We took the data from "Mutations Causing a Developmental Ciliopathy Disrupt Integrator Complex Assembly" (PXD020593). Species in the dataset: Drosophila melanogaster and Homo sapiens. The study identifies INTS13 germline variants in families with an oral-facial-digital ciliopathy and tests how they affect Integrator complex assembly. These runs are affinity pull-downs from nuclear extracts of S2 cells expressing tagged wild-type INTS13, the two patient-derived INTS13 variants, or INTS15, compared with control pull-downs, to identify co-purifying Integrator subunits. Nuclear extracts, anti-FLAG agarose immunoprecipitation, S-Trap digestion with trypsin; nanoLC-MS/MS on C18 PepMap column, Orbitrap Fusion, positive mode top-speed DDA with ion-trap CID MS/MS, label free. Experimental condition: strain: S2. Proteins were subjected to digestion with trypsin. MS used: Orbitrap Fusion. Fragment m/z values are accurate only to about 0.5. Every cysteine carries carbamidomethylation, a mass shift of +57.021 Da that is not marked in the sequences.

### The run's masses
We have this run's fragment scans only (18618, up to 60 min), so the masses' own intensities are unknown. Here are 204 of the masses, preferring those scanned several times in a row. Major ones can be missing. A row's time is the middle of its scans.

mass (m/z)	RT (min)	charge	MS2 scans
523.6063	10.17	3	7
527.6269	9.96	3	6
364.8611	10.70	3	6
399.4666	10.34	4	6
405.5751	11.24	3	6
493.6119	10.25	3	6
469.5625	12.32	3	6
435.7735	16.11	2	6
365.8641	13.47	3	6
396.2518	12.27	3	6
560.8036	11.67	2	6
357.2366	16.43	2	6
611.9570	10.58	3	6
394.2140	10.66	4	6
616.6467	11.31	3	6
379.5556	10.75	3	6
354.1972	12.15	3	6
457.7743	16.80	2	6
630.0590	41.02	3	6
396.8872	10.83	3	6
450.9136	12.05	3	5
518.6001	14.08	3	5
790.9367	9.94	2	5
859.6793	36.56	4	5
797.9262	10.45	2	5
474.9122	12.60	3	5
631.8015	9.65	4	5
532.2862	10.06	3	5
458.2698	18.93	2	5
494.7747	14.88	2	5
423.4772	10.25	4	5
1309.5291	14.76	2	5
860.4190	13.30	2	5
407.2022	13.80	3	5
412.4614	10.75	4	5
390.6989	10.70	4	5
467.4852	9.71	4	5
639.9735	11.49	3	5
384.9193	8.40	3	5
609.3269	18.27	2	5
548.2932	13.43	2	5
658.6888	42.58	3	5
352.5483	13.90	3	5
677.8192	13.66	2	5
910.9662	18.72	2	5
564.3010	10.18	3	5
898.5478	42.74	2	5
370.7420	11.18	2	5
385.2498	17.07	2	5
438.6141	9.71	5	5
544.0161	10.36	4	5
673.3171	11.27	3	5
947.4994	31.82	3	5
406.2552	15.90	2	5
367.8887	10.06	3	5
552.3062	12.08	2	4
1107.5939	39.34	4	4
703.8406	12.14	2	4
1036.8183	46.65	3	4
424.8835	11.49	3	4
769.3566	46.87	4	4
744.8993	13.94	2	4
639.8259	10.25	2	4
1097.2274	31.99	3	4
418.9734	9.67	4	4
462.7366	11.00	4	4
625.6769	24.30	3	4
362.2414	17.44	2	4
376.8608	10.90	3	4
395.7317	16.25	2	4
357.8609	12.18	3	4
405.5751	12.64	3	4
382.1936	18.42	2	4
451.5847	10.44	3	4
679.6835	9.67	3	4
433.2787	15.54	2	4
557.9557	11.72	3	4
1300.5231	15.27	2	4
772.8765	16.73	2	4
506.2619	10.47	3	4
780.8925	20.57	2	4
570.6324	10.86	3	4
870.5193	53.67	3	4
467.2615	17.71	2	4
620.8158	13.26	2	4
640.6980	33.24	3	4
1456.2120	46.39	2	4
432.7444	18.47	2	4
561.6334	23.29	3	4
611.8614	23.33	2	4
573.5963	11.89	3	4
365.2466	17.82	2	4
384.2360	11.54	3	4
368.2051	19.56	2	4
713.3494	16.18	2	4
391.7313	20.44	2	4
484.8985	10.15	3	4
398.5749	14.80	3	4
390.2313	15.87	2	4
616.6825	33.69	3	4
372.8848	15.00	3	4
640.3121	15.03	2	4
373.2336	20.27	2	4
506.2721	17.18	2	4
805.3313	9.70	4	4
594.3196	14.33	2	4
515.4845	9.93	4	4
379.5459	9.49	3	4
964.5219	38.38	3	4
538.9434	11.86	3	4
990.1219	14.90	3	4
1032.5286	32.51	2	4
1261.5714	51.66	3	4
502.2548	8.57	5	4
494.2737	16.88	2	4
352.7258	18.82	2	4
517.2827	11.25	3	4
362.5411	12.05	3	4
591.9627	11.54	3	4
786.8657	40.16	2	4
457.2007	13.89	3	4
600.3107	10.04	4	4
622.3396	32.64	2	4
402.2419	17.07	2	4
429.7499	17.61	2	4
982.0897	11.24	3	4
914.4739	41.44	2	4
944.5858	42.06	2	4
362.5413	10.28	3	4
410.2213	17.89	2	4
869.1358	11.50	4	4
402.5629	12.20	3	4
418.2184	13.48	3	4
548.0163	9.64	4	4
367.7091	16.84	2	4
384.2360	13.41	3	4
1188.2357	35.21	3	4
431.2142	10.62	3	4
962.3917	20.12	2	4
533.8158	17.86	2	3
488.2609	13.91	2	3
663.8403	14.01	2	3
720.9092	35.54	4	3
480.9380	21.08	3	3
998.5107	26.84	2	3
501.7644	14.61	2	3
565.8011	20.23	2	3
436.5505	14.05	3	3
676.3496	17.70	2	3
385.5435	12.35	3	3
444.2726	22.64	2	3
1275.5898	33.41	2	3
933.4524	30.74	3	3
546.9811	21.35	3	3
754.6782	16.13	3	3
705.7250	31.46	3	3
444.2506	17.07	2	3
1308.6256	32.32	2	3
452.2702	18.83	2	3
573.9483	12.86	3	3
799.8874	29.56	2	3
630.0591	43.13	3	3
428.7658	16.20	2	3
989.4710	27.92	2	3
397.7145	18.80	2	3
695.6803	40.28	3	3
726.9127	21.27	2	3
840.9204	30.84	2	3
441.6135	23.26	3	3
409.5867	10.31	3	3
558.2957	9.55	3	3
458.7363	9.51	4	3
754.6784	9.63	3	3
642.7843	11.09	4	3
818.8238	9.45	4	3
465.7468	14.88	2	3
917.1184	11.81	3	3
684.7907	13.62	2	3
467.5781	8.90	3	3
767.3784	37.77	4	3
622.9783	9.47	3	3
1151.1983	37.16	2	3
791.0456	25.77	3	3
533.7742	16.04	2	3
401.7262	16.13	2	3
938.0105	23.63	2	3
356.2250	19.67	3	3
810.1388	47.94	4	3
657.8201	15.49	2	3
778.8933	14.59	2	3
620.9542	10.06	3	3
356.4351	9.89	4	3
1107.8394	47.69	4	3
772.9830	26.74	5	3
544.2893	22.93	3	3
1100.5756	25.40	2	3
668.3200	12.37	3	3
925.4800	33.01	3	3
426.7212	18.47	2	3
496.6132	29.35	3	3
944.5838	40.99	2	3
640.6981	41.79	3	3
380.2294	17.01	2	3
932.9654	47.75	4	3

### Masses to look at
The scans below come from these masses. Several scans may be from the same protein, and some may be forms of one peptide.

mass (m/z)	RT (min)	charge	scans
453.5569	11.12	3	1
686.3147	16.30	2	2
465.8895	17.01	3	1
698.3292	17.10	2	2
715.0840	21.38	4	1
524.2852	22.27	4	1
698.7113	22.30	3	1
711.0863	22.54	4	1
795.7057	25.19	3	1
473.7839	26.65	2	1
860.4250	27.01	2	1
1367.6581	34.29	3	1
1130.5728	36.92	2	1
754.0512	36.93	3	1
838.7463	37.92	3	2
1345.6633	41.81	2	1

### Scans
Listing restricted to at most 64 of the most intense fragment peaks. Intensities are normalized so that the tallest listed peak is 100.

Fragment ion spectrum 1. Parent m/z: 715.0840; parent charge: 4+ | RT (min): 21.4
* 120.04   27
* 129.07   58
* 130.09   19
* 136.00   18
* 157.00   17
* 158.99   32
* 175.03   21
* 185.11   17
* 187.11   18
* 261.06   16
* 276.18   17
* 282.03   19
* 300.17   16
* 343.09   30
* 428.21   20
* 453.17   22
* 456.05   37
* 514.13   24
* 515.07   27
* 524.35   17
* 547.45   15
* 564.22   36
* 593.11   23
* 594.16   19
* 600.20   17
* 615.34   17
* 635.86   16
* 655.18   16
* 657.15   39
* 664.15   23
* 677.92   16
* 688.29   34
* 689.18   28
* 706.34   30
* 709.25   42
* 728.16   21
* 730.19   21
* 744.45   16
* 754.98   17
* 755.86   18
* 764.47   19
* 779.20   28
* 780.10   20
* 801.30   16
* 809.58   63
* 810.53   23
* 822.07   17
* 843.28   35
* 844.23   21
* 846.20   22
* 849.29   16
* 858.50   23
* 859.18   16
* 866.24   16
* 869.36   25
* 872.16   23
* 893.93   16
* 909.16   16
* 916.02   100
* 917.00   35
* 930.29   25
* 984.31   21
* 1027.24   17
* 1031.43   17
Top candidate: KVEVMTVSSNYHLEVNPSDAGM[Oxidation]YDR
Confidence: 99%
Other contenders: -
Protein: Replication factor C subunit 3 (RfC38, Q7KLW6)
Fragment ions:
imm. Y	136.00
y1-H2O	157.00
y1	175.03
a4	428.21
y3	453.17
y9++	514.13
y4	600.20
y5	657.15
b6 or b12++	688.29
y6	728.16
b14++	809.58
y7	843.28
y7 isotope	844.23
b15++	859.18
b16++	916.02
y8	930.29

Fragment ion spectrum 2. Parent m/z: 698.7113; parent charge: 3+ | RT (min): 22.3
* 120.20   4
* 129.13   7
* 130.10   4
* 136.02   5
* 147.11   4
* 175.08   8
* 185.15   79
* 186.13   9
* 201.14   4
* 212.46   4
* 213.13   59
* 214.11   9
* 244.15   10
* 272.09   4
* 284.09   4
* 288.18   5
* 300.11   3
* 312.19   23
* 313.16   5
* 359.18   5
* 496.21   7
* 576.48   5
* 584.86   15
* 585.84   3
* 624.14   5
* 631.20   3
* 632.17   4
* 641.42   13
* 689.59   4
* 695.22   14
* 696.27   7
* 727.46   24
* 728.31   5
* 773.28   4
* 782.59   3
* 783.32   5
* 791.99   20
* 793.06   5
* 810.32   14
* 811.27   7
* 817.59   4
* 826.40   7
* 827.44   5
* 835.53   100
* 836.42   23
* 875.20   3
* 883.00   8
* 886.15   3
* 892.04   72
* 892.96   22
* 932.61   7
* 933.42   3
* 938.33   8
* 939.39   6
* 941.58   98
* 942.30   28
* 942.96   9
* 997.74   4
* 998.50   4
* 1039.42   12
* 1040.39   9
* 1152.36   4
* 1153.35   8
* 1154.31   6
Top candidate: VIVISEGDELTKDAQHALR
Confidence: 99%
Other contenders: -
Protein: Replication factor C subunit 3 (RfC38, Q7KLW6)
Fragment ions:
y1	175.08
a2	185.15
b2	213.13
a3	284.09
y2	288.18
b3	312.19
y3	359.18
y4	496.21
b6 or y11++	641.42
y6	695.22
y6 isotope	696.27
y14++	791.99
y7	810.32
y7 isotope	811.27
y15++	835.53
y16-H2O++	883.00
y16++	892.04
y8	938.33
y8 isotope	939.39
y17++	941.58
b9	942.30
y9	1039.42
y9 isotope	1040.39

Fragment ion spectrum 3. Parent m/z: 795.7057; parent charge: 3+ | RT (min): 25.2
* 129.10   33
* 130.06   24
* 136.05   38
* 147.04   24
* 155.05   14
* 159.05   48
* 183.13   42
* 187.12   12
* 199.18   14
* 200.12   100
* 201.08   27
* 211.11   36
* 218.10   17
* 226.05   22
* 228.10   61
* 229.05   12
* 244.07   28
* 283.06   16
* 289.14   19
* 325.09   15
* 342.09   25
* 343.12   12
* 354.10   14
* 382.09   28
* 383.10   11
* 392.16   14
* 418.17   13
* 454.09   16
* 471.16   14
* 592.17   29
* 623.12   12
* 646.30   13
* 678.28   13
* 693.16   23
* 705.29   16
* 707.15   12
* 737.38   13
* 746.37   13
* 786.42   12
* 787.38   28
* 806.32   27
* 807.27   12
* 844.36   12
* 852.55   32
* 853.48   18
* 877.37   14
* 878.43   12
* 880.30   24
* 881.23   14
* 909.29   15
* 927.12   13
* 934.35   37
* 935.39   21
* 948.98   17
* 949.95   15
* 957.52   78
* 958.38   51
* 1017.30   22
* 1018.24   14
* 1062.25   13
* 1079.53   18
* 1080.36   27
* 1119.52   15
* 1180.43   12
Top candidate: NLNEPLMTYQ[Deamidated]YHSDFIEAAK
Confidence: 60%
Other contenders: NLN[Deamidated]EPLMTYQYHSDFIEAAK (confidence 30%)
The peaks do not settle the modification site.
Protein: Rho GTPase-activating protein Graf (Graf, X2JDY8)
Fragment ions, taking the likeliest candidate:
y1-H2O	129.10
imm. Y	136.05
y1	147.04
a2 or y2-H2O	200.12
b2-NH3	211.11
y2	218.10
b2	228.10
y3	289.14
b3-NH3	325.09
b3	342.09
y4	418.17
b4-NH3	454.09
b4	471.16
y6	678.28
y13++	787.38
y14++	852.55
y8	880.30
y8 isotope	881.23
y15++	909.29
y16-H2O++	948.98
y9	1017.30
y9 isotope	1018.24
y18++	1079.53
y10	1180.43

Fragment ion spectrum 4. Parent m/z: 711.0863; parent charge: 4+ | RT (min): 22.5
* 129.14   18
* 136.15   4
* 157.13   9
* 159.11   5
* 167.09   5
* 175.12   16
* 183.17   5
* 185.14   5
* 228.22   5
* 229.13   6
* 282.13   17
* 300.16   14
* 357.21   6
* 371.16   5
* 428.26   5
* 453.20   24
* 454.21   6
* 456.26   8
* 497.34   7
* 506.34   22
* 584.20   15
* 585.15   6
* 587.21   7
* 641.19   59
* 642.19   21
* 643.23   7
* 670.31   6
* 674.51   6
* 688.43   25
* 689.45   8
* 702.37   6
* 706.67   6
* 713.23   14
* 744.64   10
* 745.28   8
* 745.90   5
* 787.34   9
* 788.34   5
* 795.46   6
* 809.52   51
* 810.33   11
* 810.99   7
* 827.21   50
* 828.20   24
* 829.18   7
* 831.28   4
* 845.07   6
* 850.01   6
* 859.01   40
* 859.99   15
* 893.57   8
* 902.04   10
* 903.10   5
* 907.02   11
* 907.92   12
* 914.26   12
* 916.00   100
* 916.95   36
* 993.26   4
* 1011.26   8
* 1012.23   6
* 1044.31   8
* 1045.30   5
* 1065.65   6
Against scan 1, the neutral mass is about 15.99 Da lighter. Recurring here: scan 1's b14++, b15++, b16++, y1 and y3. Moved by the same mass, divided by the ion's charge: scan 1's y4 to 584.20, y5 to 641.19, y7 to 827.21, y8 to 914.26, y9++ to 506.34.
Top candidate: KVEVMTVSSNYHLEVNPSDAGMYDR
Confidence: 99%
Other contenders: -
Protein: Replication factor C subunit 3 (RfC38, Q7KLW6)
Fragment ions:
imm. Y	136.15
y1-H2O	157.13
y1	175.12
b2	228.22
b3	357.21
y3	453.20
y3 isotope	454.21
b4	456.26
y9++	506.34
y4	584.20
y4 isotope	585.15
b5	587.21
y5	641.19
y5 isotope	642.19
b6-H2O	670.31
b12++ or b6	688.43
prec-H2O++++	706.67
b13++	744.64
b7	787.34
b7 isotope	788.34
b14++	809.52
y7	827.21
y7 isotope	828.20
b15++	859.01
b16-H2O++	907.02
y8	914.26
b16++	916.00
y9-H2O	993.26
y9	1011.26
y9 isotope	1012.23
b19++	1065.65

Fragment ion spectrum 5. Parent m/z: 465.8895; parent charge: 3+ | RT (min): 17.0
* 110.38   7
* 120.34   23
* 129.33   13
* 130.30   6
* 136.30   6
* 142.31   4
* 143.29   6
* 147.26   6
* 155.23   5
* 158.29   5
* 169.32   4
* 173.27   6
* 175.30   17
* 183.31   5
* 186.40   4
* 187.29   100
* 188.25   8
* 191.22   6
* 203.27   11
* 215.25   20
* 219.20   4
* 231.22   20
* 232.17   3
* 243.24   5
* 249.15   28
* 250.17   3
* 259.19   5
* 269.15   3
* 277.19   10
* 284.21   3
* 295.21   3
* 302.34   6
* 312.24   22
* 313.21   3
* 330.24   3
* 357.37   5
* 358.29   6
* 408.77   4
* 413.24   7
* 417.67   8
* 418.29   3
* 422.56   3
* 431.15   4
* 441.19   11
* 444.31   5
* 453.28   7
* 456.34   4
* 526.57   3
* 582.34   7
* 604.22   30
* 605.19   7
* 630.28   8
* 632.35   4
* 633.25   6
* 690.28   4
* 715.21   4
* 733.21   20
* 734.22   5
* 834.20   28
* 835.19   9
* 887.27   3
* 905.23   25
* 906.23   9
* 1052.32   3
Top candidate: TLEFATEYEHR
Confidence: 99%
Other contenders: -
Protein: Replication factor C subunit 3 (RfC38, Q7KLW6)
Fragment ions:
imm. F	120.34
y1	175.30
a2	187.29
b2	215.25
y2	312.24
y6++	417.67
y3	441.19
y7++	453.28
y4	604.22
y4 isotope	605.19
y5	733.21
y5 isotope	734.22
y6	834.20
y6 isotope	835.19
y7	905.23
y7 isotope	906.23
y8	1052.32

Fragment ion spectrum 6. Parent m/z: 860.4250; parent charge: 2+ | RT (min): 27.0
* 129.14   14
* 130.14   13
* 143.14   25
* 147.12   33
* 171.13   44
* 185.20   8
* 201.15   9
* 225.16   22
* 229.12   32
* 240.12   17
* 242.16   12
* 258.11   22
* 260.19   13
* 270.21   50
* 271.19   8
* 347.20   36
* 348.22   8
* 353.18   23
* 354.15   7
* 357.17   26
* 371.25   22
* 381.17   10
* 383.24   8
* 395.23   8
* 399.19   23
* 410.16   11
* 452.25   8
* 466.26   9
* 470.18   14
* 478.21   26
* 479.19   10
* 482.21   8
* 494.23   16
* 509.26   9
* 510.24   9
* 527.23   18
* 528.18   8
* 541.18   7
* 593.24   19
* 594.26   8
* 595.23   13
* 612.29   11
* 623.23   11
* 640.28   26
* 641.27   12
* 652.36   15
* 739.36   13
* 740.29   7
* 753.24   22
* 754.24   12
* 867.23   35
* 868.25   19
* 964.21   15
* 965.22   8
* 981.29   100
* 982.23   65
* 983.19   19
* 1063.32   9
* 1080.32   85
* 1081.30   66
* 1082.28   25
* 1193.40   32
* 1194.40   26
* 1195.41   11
Top candidate: GLVEQLVNNCDMSIK
Confidence: 99%
Other contenders: -
Protein: Replication factor C subunit 3 (RfC38, Q7KLW6)
Fragment ions:
y1-H2O	129.14
a2	143.14
y1	147.12
b2	171.13
a3 or y2-H2O	242.16
y2	260.19
b3	270.21
y3	347.20
a4	371.25
b4-H2O	381.17
b4	399.19
y4	478.21
y4 isotope	479.19
y8-H2O++	482.21
b5-H2O	509.26
b5	527.23
b5 isotope	528.18
y9++	541.18
y5	593.24
y5 isotope	594.26
a6	612.29
b6-NH3	623.23
b6	640.28
b6 isotope	641.27
b7	739.36
b7 isotope	740.29
y6	753.24
y6 isotope	754.24
y7	867.23
y7 isotope	868.25
y8	981.29
y8 isotope	982.23
y9-NH3	1063.32
y9	1080.32
y9 isotope	1081.30
y10	1193.40
y10 isotope	1194.40

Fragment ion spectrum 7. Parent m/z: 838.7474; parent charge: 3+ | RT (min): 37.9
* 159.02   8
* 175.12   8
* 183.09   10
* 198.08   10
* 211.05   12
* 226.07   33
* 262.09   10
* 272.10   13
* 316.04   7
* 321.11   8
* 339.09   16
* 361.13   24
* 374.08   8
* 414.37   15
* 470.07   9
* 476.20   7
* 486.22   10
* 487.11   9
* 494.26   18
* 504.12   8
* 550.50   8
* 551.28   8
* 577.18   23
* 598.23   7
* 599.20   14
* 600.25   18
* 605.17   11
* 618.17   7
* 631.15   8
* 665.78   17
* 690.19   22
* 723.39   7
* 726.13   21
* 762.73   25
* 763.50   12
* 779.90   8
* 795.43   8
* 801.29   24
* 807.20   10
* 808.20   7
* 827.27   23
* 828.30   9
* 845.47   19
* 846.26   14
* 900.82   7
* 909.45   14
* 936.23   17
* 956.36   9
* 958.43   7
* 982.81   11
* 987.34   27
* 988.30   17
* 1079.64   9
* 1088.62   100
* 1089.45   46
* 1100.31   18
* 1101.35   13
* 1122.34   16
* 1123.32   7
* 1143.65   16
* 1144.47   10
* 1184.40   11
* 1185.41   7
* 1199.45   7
Top candidate: LPQPNFQMLDMVICHLTDVSR
Confidence: 99%
Other contenders: -
Protein: Rho GTPase-activating protein Graf (Graf, X2JDY8)
Fragment ions:
y1	175.12
a2	183.09
b2	211.05
y2	262.09
b3-H2O	321.11
b3	339.09
y3	361.13
y4	476.20
y8++	494.26
y5	577.18
y10++	600.25
y11++	665.78
y6	690.19
y12++	723.39
y18+++	726.13
y13++	779.90
y20+++	801.29
y7	827.27
y7 isotope	828.30
y14++	845.47
y15++	909.45
b8	956.36
y16++	982.81
y8	987.34
y8 isotope	988.30
y18++	1088.62
y9	1100.31
y9 isotope	1101.35
b10	1184.40
b10 isotope	1185.41
y10	1199.45

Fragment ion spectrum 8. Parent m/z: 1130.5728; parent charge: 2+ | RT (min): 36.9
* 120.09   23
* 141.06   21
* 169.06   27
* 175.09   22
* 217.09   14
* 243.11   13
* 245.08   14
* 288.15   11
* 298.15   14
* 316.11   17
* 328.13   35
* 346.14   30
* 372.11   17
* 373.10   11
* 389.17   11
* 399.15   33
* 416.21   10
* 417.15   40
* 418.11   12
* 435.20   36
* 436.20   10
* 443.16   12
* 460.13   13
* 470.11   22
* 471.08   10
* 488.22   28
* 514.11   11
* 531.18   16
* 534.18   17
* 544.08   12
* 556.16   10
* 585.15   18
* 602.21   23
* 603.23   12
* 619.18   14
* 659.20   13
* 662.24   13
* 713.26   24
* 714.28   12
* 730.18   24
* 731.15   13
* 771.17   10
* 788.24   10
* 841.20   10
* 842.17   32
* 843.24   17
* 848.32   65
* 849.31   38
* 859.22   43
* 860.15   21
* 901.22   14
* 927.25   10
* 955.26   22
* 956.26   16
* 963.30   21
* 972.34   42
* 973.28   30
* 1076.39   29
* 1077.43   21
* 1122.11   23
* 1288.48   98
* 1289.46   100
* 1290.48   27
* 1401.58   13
Top candidate: APFTANQEIPDLDWQVFLR
Confidence: 99%
Other contenders: -
Protein: Replication factor C subunit 3 (RfC38, Q7KLW6)
Fragment ions:
imm. F	120.09
a2	141.06
b2	169.06
y1	175.09
y2 or a3	288.15
b3-H2O	298.15
b3	316.11
a4	389.17
b4-H2O	399.15
b4	417.15
b4 isotope	418.11
y3	435.20
y3 isotope	436.20
a5	460.13
b5-H2O	470.11
b5	488.22
y4	534.18
b6-NH3	585.15
b6	602.21
b6 isotope	603.23
y5	662.24
b7-NH3	713.26
b7-NH3 isotope	714.28
b7	730.18
b7 isotope	731.15
b8-H2O	841.20
b8-NH3	842.17
b8-NH3 isotope	843.24
y6	848.32
y6 isotope	849.31
b8	859.22
b8 isotope	860.15
b9-NH3	955.26
b9-NH3 isotope	956.26
y7	963.30
b9	972.34
b9 isotope	973.28
y8	1076.39
y8 isotope	1077.43
y10	1288.48
y10 isotope	1289.46
y11	1401.58

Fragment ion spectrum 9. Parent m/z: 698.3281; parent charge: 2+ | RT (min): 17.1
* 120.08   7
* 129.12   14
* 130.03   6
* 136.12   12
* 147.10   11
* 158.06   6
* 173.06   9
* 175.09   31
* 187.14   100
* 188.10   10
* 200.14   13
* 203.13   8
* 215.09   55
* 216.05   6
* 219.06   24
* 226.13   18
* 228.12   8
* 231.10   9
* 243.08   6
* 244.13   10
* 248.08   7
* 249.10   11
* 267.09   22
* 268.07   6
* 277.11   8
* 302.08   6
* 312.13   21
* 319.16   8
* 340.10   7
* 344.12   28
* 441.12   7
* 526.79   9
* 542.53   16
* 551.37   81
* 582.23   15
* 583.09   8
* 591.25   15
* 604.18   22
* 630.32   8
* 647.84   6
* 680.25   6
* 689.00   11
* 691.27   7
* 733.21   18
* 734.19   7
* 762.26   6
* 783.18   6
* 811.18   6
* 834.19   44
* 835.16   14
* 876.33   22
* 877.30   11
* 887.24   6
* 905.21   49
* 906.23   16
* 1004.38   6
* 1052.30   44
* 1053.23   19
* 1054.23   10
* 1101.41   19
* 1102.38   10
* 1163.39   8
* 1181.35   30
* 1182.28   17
Same neutral mass as scan 5, in a different charge state and at about the same time. Recurring here: that scan's y1, y2, y3, y4, y5, y6, y7 and y8.
Top candidate: TLEFATEYEHR
Confidence: 99%
Other contenders: -
Protein: Replication factor C subunit 3 (RfC38, Q7KLW6)
Fragment ions:
imm. F	120.08
imm. Y	136.12
y1-NH3	158.06
y1	175.09
a2	187.14
b2	215.09
y2	312.13
b3	344.12
y3	441.12
y8++	526.79
y9++	591.25
y4	604.18
y10++	647.84
y5	733.21
y5 isotope	734.19
y6	834.19
y6 isotope	835.16
y7-H2O	887.24
y7	905.21
y7 isotope	906.23
y8	1052.30
y8 isotope	1053.23
y9-H2O	1163.39
y9	1181.35
y9 isotope	1182.28

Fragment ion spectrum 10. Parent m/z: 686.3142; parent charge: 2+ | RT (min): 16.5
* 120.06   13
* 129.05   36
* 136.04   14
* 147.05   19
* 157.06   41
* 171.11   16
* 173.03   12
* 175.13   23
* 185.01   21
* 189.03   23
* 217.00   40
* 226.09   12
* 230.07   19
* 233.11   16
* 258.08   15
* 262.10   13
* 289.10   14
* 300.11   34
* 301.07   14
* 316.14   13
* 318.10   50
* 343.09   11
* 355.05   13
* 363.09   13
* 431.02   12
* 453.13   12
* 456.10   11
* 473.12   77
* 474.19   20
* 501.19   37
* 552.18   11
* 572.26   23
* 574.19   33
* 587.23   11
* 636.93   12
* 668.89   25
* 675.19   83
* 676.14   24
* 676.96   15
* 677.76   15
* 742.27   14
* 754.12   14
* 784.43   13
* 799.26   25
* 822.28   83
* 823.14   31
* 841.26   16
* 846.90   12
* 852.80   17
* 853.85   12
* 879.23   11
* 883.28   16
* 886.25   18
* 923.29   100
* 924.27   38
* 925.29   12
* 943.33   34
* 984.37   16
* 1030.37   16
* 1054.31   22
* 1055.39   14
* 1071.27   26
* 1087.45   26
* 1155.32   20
Top candidate: SETMTFTTPSNR
Confidence: 99%
Other contenders: -
Protein: Replication factor C subunit 3 (RfC38, Q7KLW6)
Fragment ions:
imm. F	120.06
y1-H2O	157.06
y1	175.13
a2	189.03
b2	217.00
y2	289.10
b3	318.10
b4-H2O	431.02
y4-NH3	456.10
y4	473.12
y4 isotope	474.19
y5	574.19
y6	675.19
y6 isotope	676.14
y7	822.28
y7 isotope	823.14
y8	923.29
y8 isotope	924.27
y9	1054.31
y9 isotope	1055.39
y10	1155.32

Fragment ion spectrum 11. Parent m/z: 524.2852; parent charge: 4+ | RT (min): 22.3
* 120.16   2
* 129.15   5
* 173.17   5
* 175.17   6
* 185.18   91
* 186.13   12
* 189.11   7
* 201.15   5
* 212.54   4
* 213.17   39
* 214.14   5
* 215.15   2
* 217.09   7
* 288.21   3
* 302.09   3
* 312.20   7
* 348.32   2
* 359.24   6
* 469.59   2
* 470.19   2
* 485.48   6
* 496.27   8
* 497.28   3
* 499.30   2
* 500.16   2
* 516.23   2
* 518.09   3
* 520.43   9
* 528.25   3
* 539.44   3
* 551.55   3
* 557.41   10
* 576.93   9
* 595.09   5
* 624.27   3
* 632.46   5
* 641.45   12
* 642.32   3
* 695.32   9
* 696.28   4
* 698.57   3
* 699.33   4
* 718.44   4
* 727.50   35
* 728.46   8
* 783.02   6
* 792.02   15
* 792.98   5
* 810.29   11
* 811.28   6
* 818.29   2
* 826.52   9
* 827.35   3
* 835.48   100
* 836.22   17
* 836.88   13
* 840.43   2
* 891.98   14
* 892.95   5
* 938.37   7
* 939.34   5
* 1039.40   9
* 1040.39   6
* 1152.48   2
Same neutral mass as scan 2, at another charge and at about the same time. The peaks in common include scan 2's y4, y6, y7, y8, y9, y14++, y15++ and y16++.
Top candidate: VIVISEGDELTKDAQHALR
Confidence: 99%
Other contenders: -
Protein: Replication factor C subunit 3 (RfC38, Q7KLW6)
Fragment ions:
y1	175.17
a2	185.18
b2	213.17
y2	288.21
b3	312.20
y3	359.24
y4	496.27
y4 isotope	497.28
y9++	520.43
y15+++	557.41
y10++	576.93
y5	624.27
y11++ or b6	641.45
y6	695.32
y6 isotope	696.28
y13++	727.50
y14++	792.02
y7	810.29
y7 isotope	811.28
y15-H2O++	826.52
y15++	835.48
y16++	891.98
y8	938.37
y8 isotope	939.34
y9	1039.40
y9 isotope	1040.39
y10	1152.48

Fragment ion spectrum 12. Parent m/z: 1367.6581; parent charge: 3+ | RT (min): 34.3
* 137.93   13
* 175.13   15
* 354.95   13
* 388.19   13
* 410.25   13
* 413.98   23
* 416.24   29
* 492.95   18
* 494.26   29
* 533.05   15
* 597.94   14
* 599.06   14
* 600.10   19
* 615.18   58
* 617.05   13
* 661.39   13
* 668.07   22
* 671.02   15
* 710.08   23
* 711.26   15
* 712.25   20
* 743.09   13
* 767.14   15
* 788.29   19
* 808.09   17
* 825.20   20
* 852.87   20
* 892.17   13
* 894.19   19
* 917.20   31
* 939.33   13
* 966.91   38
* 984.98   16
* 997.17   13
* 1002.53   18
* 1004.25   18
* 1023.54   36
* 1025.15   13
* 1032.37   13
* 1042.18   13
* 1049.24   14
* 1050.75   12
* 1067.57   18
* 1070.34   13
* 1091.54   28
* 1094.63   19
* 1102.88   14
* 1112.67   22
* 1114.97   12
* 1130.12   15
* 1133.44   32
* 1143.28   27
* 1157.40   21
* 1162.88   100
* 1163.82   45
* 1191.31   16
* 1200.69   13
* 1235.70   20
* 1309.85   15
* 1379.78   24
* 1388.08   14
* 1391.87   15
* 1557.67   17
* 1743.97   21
Top candidate: no reliable match

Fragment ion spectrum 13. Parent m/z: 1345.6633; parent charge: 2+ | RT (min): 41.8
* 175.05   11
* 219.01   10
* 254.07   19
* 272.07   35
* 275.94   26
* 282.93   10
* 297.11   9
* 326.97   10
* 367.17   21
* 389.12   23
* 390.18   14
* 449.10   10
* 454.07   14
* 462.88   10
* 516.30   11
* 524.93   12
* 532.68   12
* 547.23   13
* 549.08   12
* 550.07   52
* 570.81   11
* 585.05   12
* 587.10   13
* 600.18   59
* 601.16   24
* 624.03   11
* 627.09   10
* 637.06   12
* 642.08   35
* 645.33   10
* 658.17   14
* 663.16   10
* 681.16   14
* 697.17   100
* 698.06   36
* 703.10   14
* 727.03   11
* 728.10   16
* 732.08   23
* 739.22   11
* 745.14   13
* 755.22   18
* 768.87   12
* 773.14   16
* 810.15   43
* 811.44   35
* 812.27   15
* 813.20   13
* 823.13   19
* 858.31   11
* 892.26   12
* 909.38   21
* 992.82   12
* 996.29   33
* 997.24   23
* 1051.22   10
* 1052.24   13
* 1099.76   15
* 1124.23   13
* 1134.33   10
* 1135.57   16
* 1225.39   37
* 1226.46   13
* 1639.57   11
Top candidate: LGTLCDLYDTLSITQSVIFCNTR
Confidence: 99%
Other contenders: -
Protein: Eukaryotic initiation factor 4A (eIF4A, Q02748)
Fragment ions:
y1	175.05
b3-H2O	254.07
b3	272.07
y2	275.94
b4-H2O	367.17
y4	550.07
b6-H2O	642.08
y5	697.17
y5 isotope	698.06
a7	745.14
b7-H2O	755.22
b7	773.14
y6	810.15
y14-H2O++	811.44
y7-NH3	892.26
y7	909.38
y8	996.29
y8 isotope	997.24
b9	1051.22
y9 or a10	1124.23
b10-H2O	1134.33
y10	1225.39
y10 isotope	1226.46
y14	1639.57

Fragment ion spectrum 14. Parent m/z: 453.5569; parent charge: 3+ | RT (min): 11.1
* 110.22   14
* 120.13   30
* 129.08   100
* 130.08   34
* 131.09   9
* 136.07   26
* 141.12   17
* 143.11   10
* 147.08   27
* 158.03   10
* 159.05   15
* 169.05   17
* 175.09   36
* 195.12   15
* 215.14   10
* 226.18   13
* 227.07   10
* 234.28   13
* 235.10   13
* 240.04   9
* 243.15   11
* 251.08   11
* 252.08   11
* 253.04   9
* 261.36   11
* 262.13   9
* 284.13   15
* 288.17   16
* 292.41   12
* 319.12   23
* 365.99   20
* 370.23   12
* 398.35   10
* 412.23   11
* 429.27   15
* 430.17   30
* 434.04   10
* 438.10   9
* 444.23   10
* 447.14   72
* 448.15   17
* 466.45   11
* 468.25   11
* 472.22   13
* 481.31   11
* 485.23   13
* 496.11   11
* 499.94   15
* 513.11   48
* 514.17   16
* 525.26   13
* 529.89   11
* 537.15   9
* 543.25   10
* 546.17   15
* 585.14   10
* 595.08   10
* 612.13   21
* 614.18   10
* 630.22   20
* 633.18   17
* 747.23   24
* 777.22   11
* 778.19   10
Top candidate: GHGNFVNSVQGSR
Confidence: 99%
Other contenders: -
Protein: U5 small nuclear ribonucleoprotein 40 kDa protein (Dmel\CG3436, Q9VPL0)
Fragment ions:
y1	175.09
y3	319.12
b4	365.99
y4	447.14
y4 isotope	448.15
b5-NH3	496.11
b5	513.11
b5 isotope	514.17
y5	546.17
b6	612.13
y6	633.18
y7	747.23

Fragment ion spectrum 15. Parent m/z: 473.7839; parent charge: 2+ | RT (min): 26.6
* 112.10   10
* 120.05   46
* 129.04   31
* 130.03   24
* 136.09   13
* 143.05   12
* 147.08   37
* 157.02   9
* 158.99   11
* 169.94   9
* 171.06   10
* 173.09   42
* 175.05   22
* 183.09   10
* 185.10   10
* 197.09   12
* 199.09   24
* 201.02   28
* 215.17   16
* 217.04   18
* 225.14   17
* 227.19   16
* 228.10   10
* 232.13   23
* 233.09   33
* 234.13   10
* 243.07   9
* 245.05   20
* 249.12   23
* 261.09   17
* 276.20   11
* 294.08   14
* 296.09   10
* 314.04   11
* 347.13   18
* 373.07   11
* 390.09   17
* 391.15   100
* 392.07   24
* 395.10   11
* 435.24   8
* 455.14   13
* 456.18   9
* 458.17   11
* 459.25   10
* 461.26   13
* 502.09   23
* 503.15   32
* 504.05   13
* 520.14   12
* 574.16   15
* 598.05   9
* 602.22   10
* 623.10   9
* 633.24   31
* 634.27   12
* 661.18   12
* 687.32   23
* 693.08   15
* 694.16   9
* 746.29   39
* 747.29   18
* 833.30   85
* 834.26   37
Top candidate: ISLLEPFK
Confidence: 99%
Other contenders: -
Protein: Rho GTPase-activating protein Graf (Graf, X2JDY8)
Fragment ions:
imm. F	120.05
y1-H2O	129.04
y1	147.08
a2	173.09
b2-H2O	183.09
b2	201.02
y2	294.08
b3-H2O	296.09
b3	314.04
y3	391.15
y3 isotope	392.07
y4-NH3	503.15
y4-NH3 isotope	504.05
y4	520.14
y5	633.24
y5 isotope	634.27
y6	746.29
y6 isotope	747.29
y7	833.30
y7 isotope	834.26

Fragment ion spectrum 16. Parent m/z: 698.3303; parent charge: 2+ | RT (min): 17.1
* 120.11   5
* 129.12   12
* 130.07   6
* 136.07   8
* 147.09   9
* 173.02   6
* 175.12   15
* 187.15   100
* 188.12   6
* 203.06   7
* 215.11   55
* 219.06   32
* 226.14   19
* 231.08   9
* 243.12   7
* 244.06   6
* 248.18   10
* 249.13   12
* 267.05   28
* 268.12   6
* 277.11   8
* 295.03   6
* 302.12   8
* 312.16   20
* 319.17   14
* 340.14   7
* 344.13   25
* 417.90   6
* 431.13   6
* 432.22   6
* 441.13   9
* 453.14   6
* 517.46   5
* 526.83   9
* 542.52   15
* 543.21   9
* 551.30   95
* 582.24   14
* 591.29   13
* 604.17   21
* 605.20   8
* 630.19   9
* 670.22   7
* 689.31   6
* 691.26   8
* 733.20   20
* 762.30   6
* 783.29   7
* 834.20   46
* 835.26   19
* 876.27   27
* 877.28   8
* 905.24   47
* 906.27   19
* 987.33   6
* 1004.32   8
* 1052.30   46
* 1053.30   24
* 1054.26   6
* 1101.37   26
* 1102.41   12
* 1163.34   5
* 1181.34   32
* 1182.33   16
Same neutral mass as scan 5, at another charge and at about the same time. Shared peaks include scan 5's y3, y4, y5, y6, y6++, y7, y7++ and y8.
Top candidate: TLEFATEYEHR
Confidence: 99%
Other contenders: -
Protein: Replication factor C subunit 3 (RfC38, Q7KLW6)
Fragment ions:
imm. F	120.11
imm. Y	136.07
y1	175.12
a2	187.15
b2	215.11
y2-NH3	295.03
y2	312.16
b3	344.13
y6++	417.90
y3	441.13
y7++	453.14
y8++	526.83
y9-H2O++	582.24
y9++	591.29
y4	604.17
y4 isotope	605.20
prec-H2O++	689.31
y5	733.20
y6	834.20
y6 isotope	835.26
y7	905.24
y7 isotope	906.27
y8	1052.30
y8 isotope	1053.30
y9-H2O	1163.34
y9	1181.34
y9 isotope	1182.33

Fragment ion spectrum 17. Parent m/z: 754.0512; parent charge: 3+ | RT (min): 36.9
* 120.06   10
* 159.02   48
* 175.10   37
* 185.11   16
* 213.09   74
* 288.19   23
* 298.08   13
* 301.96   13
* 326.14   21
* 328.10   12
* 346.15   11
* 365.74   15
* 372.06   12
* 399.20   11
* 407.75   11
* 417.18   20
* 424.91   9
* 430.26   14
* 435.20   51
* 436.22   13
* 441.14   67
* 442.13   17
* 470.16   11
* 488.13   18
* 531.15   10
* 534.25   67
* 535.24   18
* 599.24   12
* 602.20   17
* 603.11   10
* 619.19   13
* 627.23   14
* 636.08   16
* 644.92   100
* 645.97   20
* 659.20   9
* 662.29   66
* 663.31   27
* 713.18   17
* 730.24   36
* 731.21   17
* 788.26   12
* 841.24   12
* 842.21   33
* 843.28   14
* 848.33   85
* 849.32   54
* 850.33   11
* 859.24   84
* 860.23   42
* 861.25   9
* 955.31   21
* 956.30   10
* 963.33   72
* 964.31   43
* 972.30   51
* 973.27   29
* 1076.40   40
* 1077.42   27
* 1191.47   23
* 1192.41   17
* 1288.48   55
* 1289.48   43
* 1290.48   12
Same neutral mass as scan 8, at another charge and at about the same time. Shared peaks include that scan's y1, y3, y4, y5, y6, y7, y8 and y10.
Top candidate: APFTANQEIPDLDWQVFLR
Confidence: 99%
Other contenders: -
Protein: Replication factor C subunit 3 (RfC38, Q7KLW6)
Fragment ions:
imm. F	120.06
imm. W	159.02
y1	175.10
y2	288.19
b3-H2O	298.08
b7++	365.74
b4	417.18
b8++	430.26
y3	435.20
y3 isotope	436.22
b5-H2O	470.16
b5	488.13
y4	534.25
b6	602.20
y10++	644.92
y5	662.29
y5 isotope	663.31
b7-NH3	713.18
b7	730.24
b7 isotope	731.21
b8-H2O	841.24
b8-NH3	842.21
b8-NH3 isotope	843.28
y6	848.33
y6 isotope	849.32
b8	859.24
b8 isotope	860.23
b9-NH3	955.31
b9-NH3 isotope	956.30
y7	963.33
y7 isotope	964.31
b9	972.30
b9 isotope	973.27
y8	1076.40
y8 isotope	1077.42
y9	1191.47
y9 isotope	1192.41
y10	1288.48
y10 isotope	1289.48

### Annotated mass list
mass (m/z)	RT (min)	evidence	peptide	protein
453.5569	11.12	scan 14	GHGNFVNSVQGSR	U5 small nuclear ribonucleoprotein 40 kDa protein (Q9VPL0)
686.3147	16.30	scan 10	SETMTFTTPSNR	RfC38
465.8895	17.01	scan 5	TLEFATEYEHR	RfC38
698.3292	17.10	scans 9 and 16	TLEFATEYEHR	RfC38
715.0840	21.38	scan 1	KVEVMTVSSNYHLEVNPSDAGM[Oxidation]YDR	RfC38
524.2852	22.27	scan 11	VIVISEGDELTKDAQHALR	RfC38
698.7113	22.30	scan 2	VIVISEGDELTKDAQHALR	RfC38
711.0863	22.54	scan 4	KVEVMTVSSNYHLEVNPSDAGMYDR	RfC38
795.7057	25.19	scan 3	NLNEPLMTYQ[Deamidated]YHSDFIEAAK (site uncertain)	Graf
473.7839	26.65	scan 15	ISLLEPFK	Graf
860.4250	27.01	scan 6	GLVEQLVNNCDMSIK	RfC38
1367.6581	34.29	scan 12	no label	-
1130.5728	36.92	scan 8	APFTANQEIPDLDWQVFLR	RfC38
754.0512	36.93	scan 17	APFTANQEIPDLDWQVFLR	RfC38
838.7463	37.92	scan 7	LPQPNFQMLDMVICHLTDVSR	Graf
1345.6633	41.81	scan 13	LGTLCDLYDTLSITQSVIFCNTR	eIF4A

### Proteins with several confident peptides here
- Scans 1, 2, 4, 5, 6, 8, 9, 10, 11, 16 and 17: 6 peptides of Replication factor C subunit 3 (RfC38, Q7KLW6). These scans cover residues 108-144, 170-188, 277-295, 333-347 and 350-360 of its 395 residues.
- Scans 3, 7 and 15: 3 peptides of Rho GTPase-activating protein Graf (Graf, X2JDY8). These scans cover residues 289-296, 480-499 and 517-537 of its 1025 residues.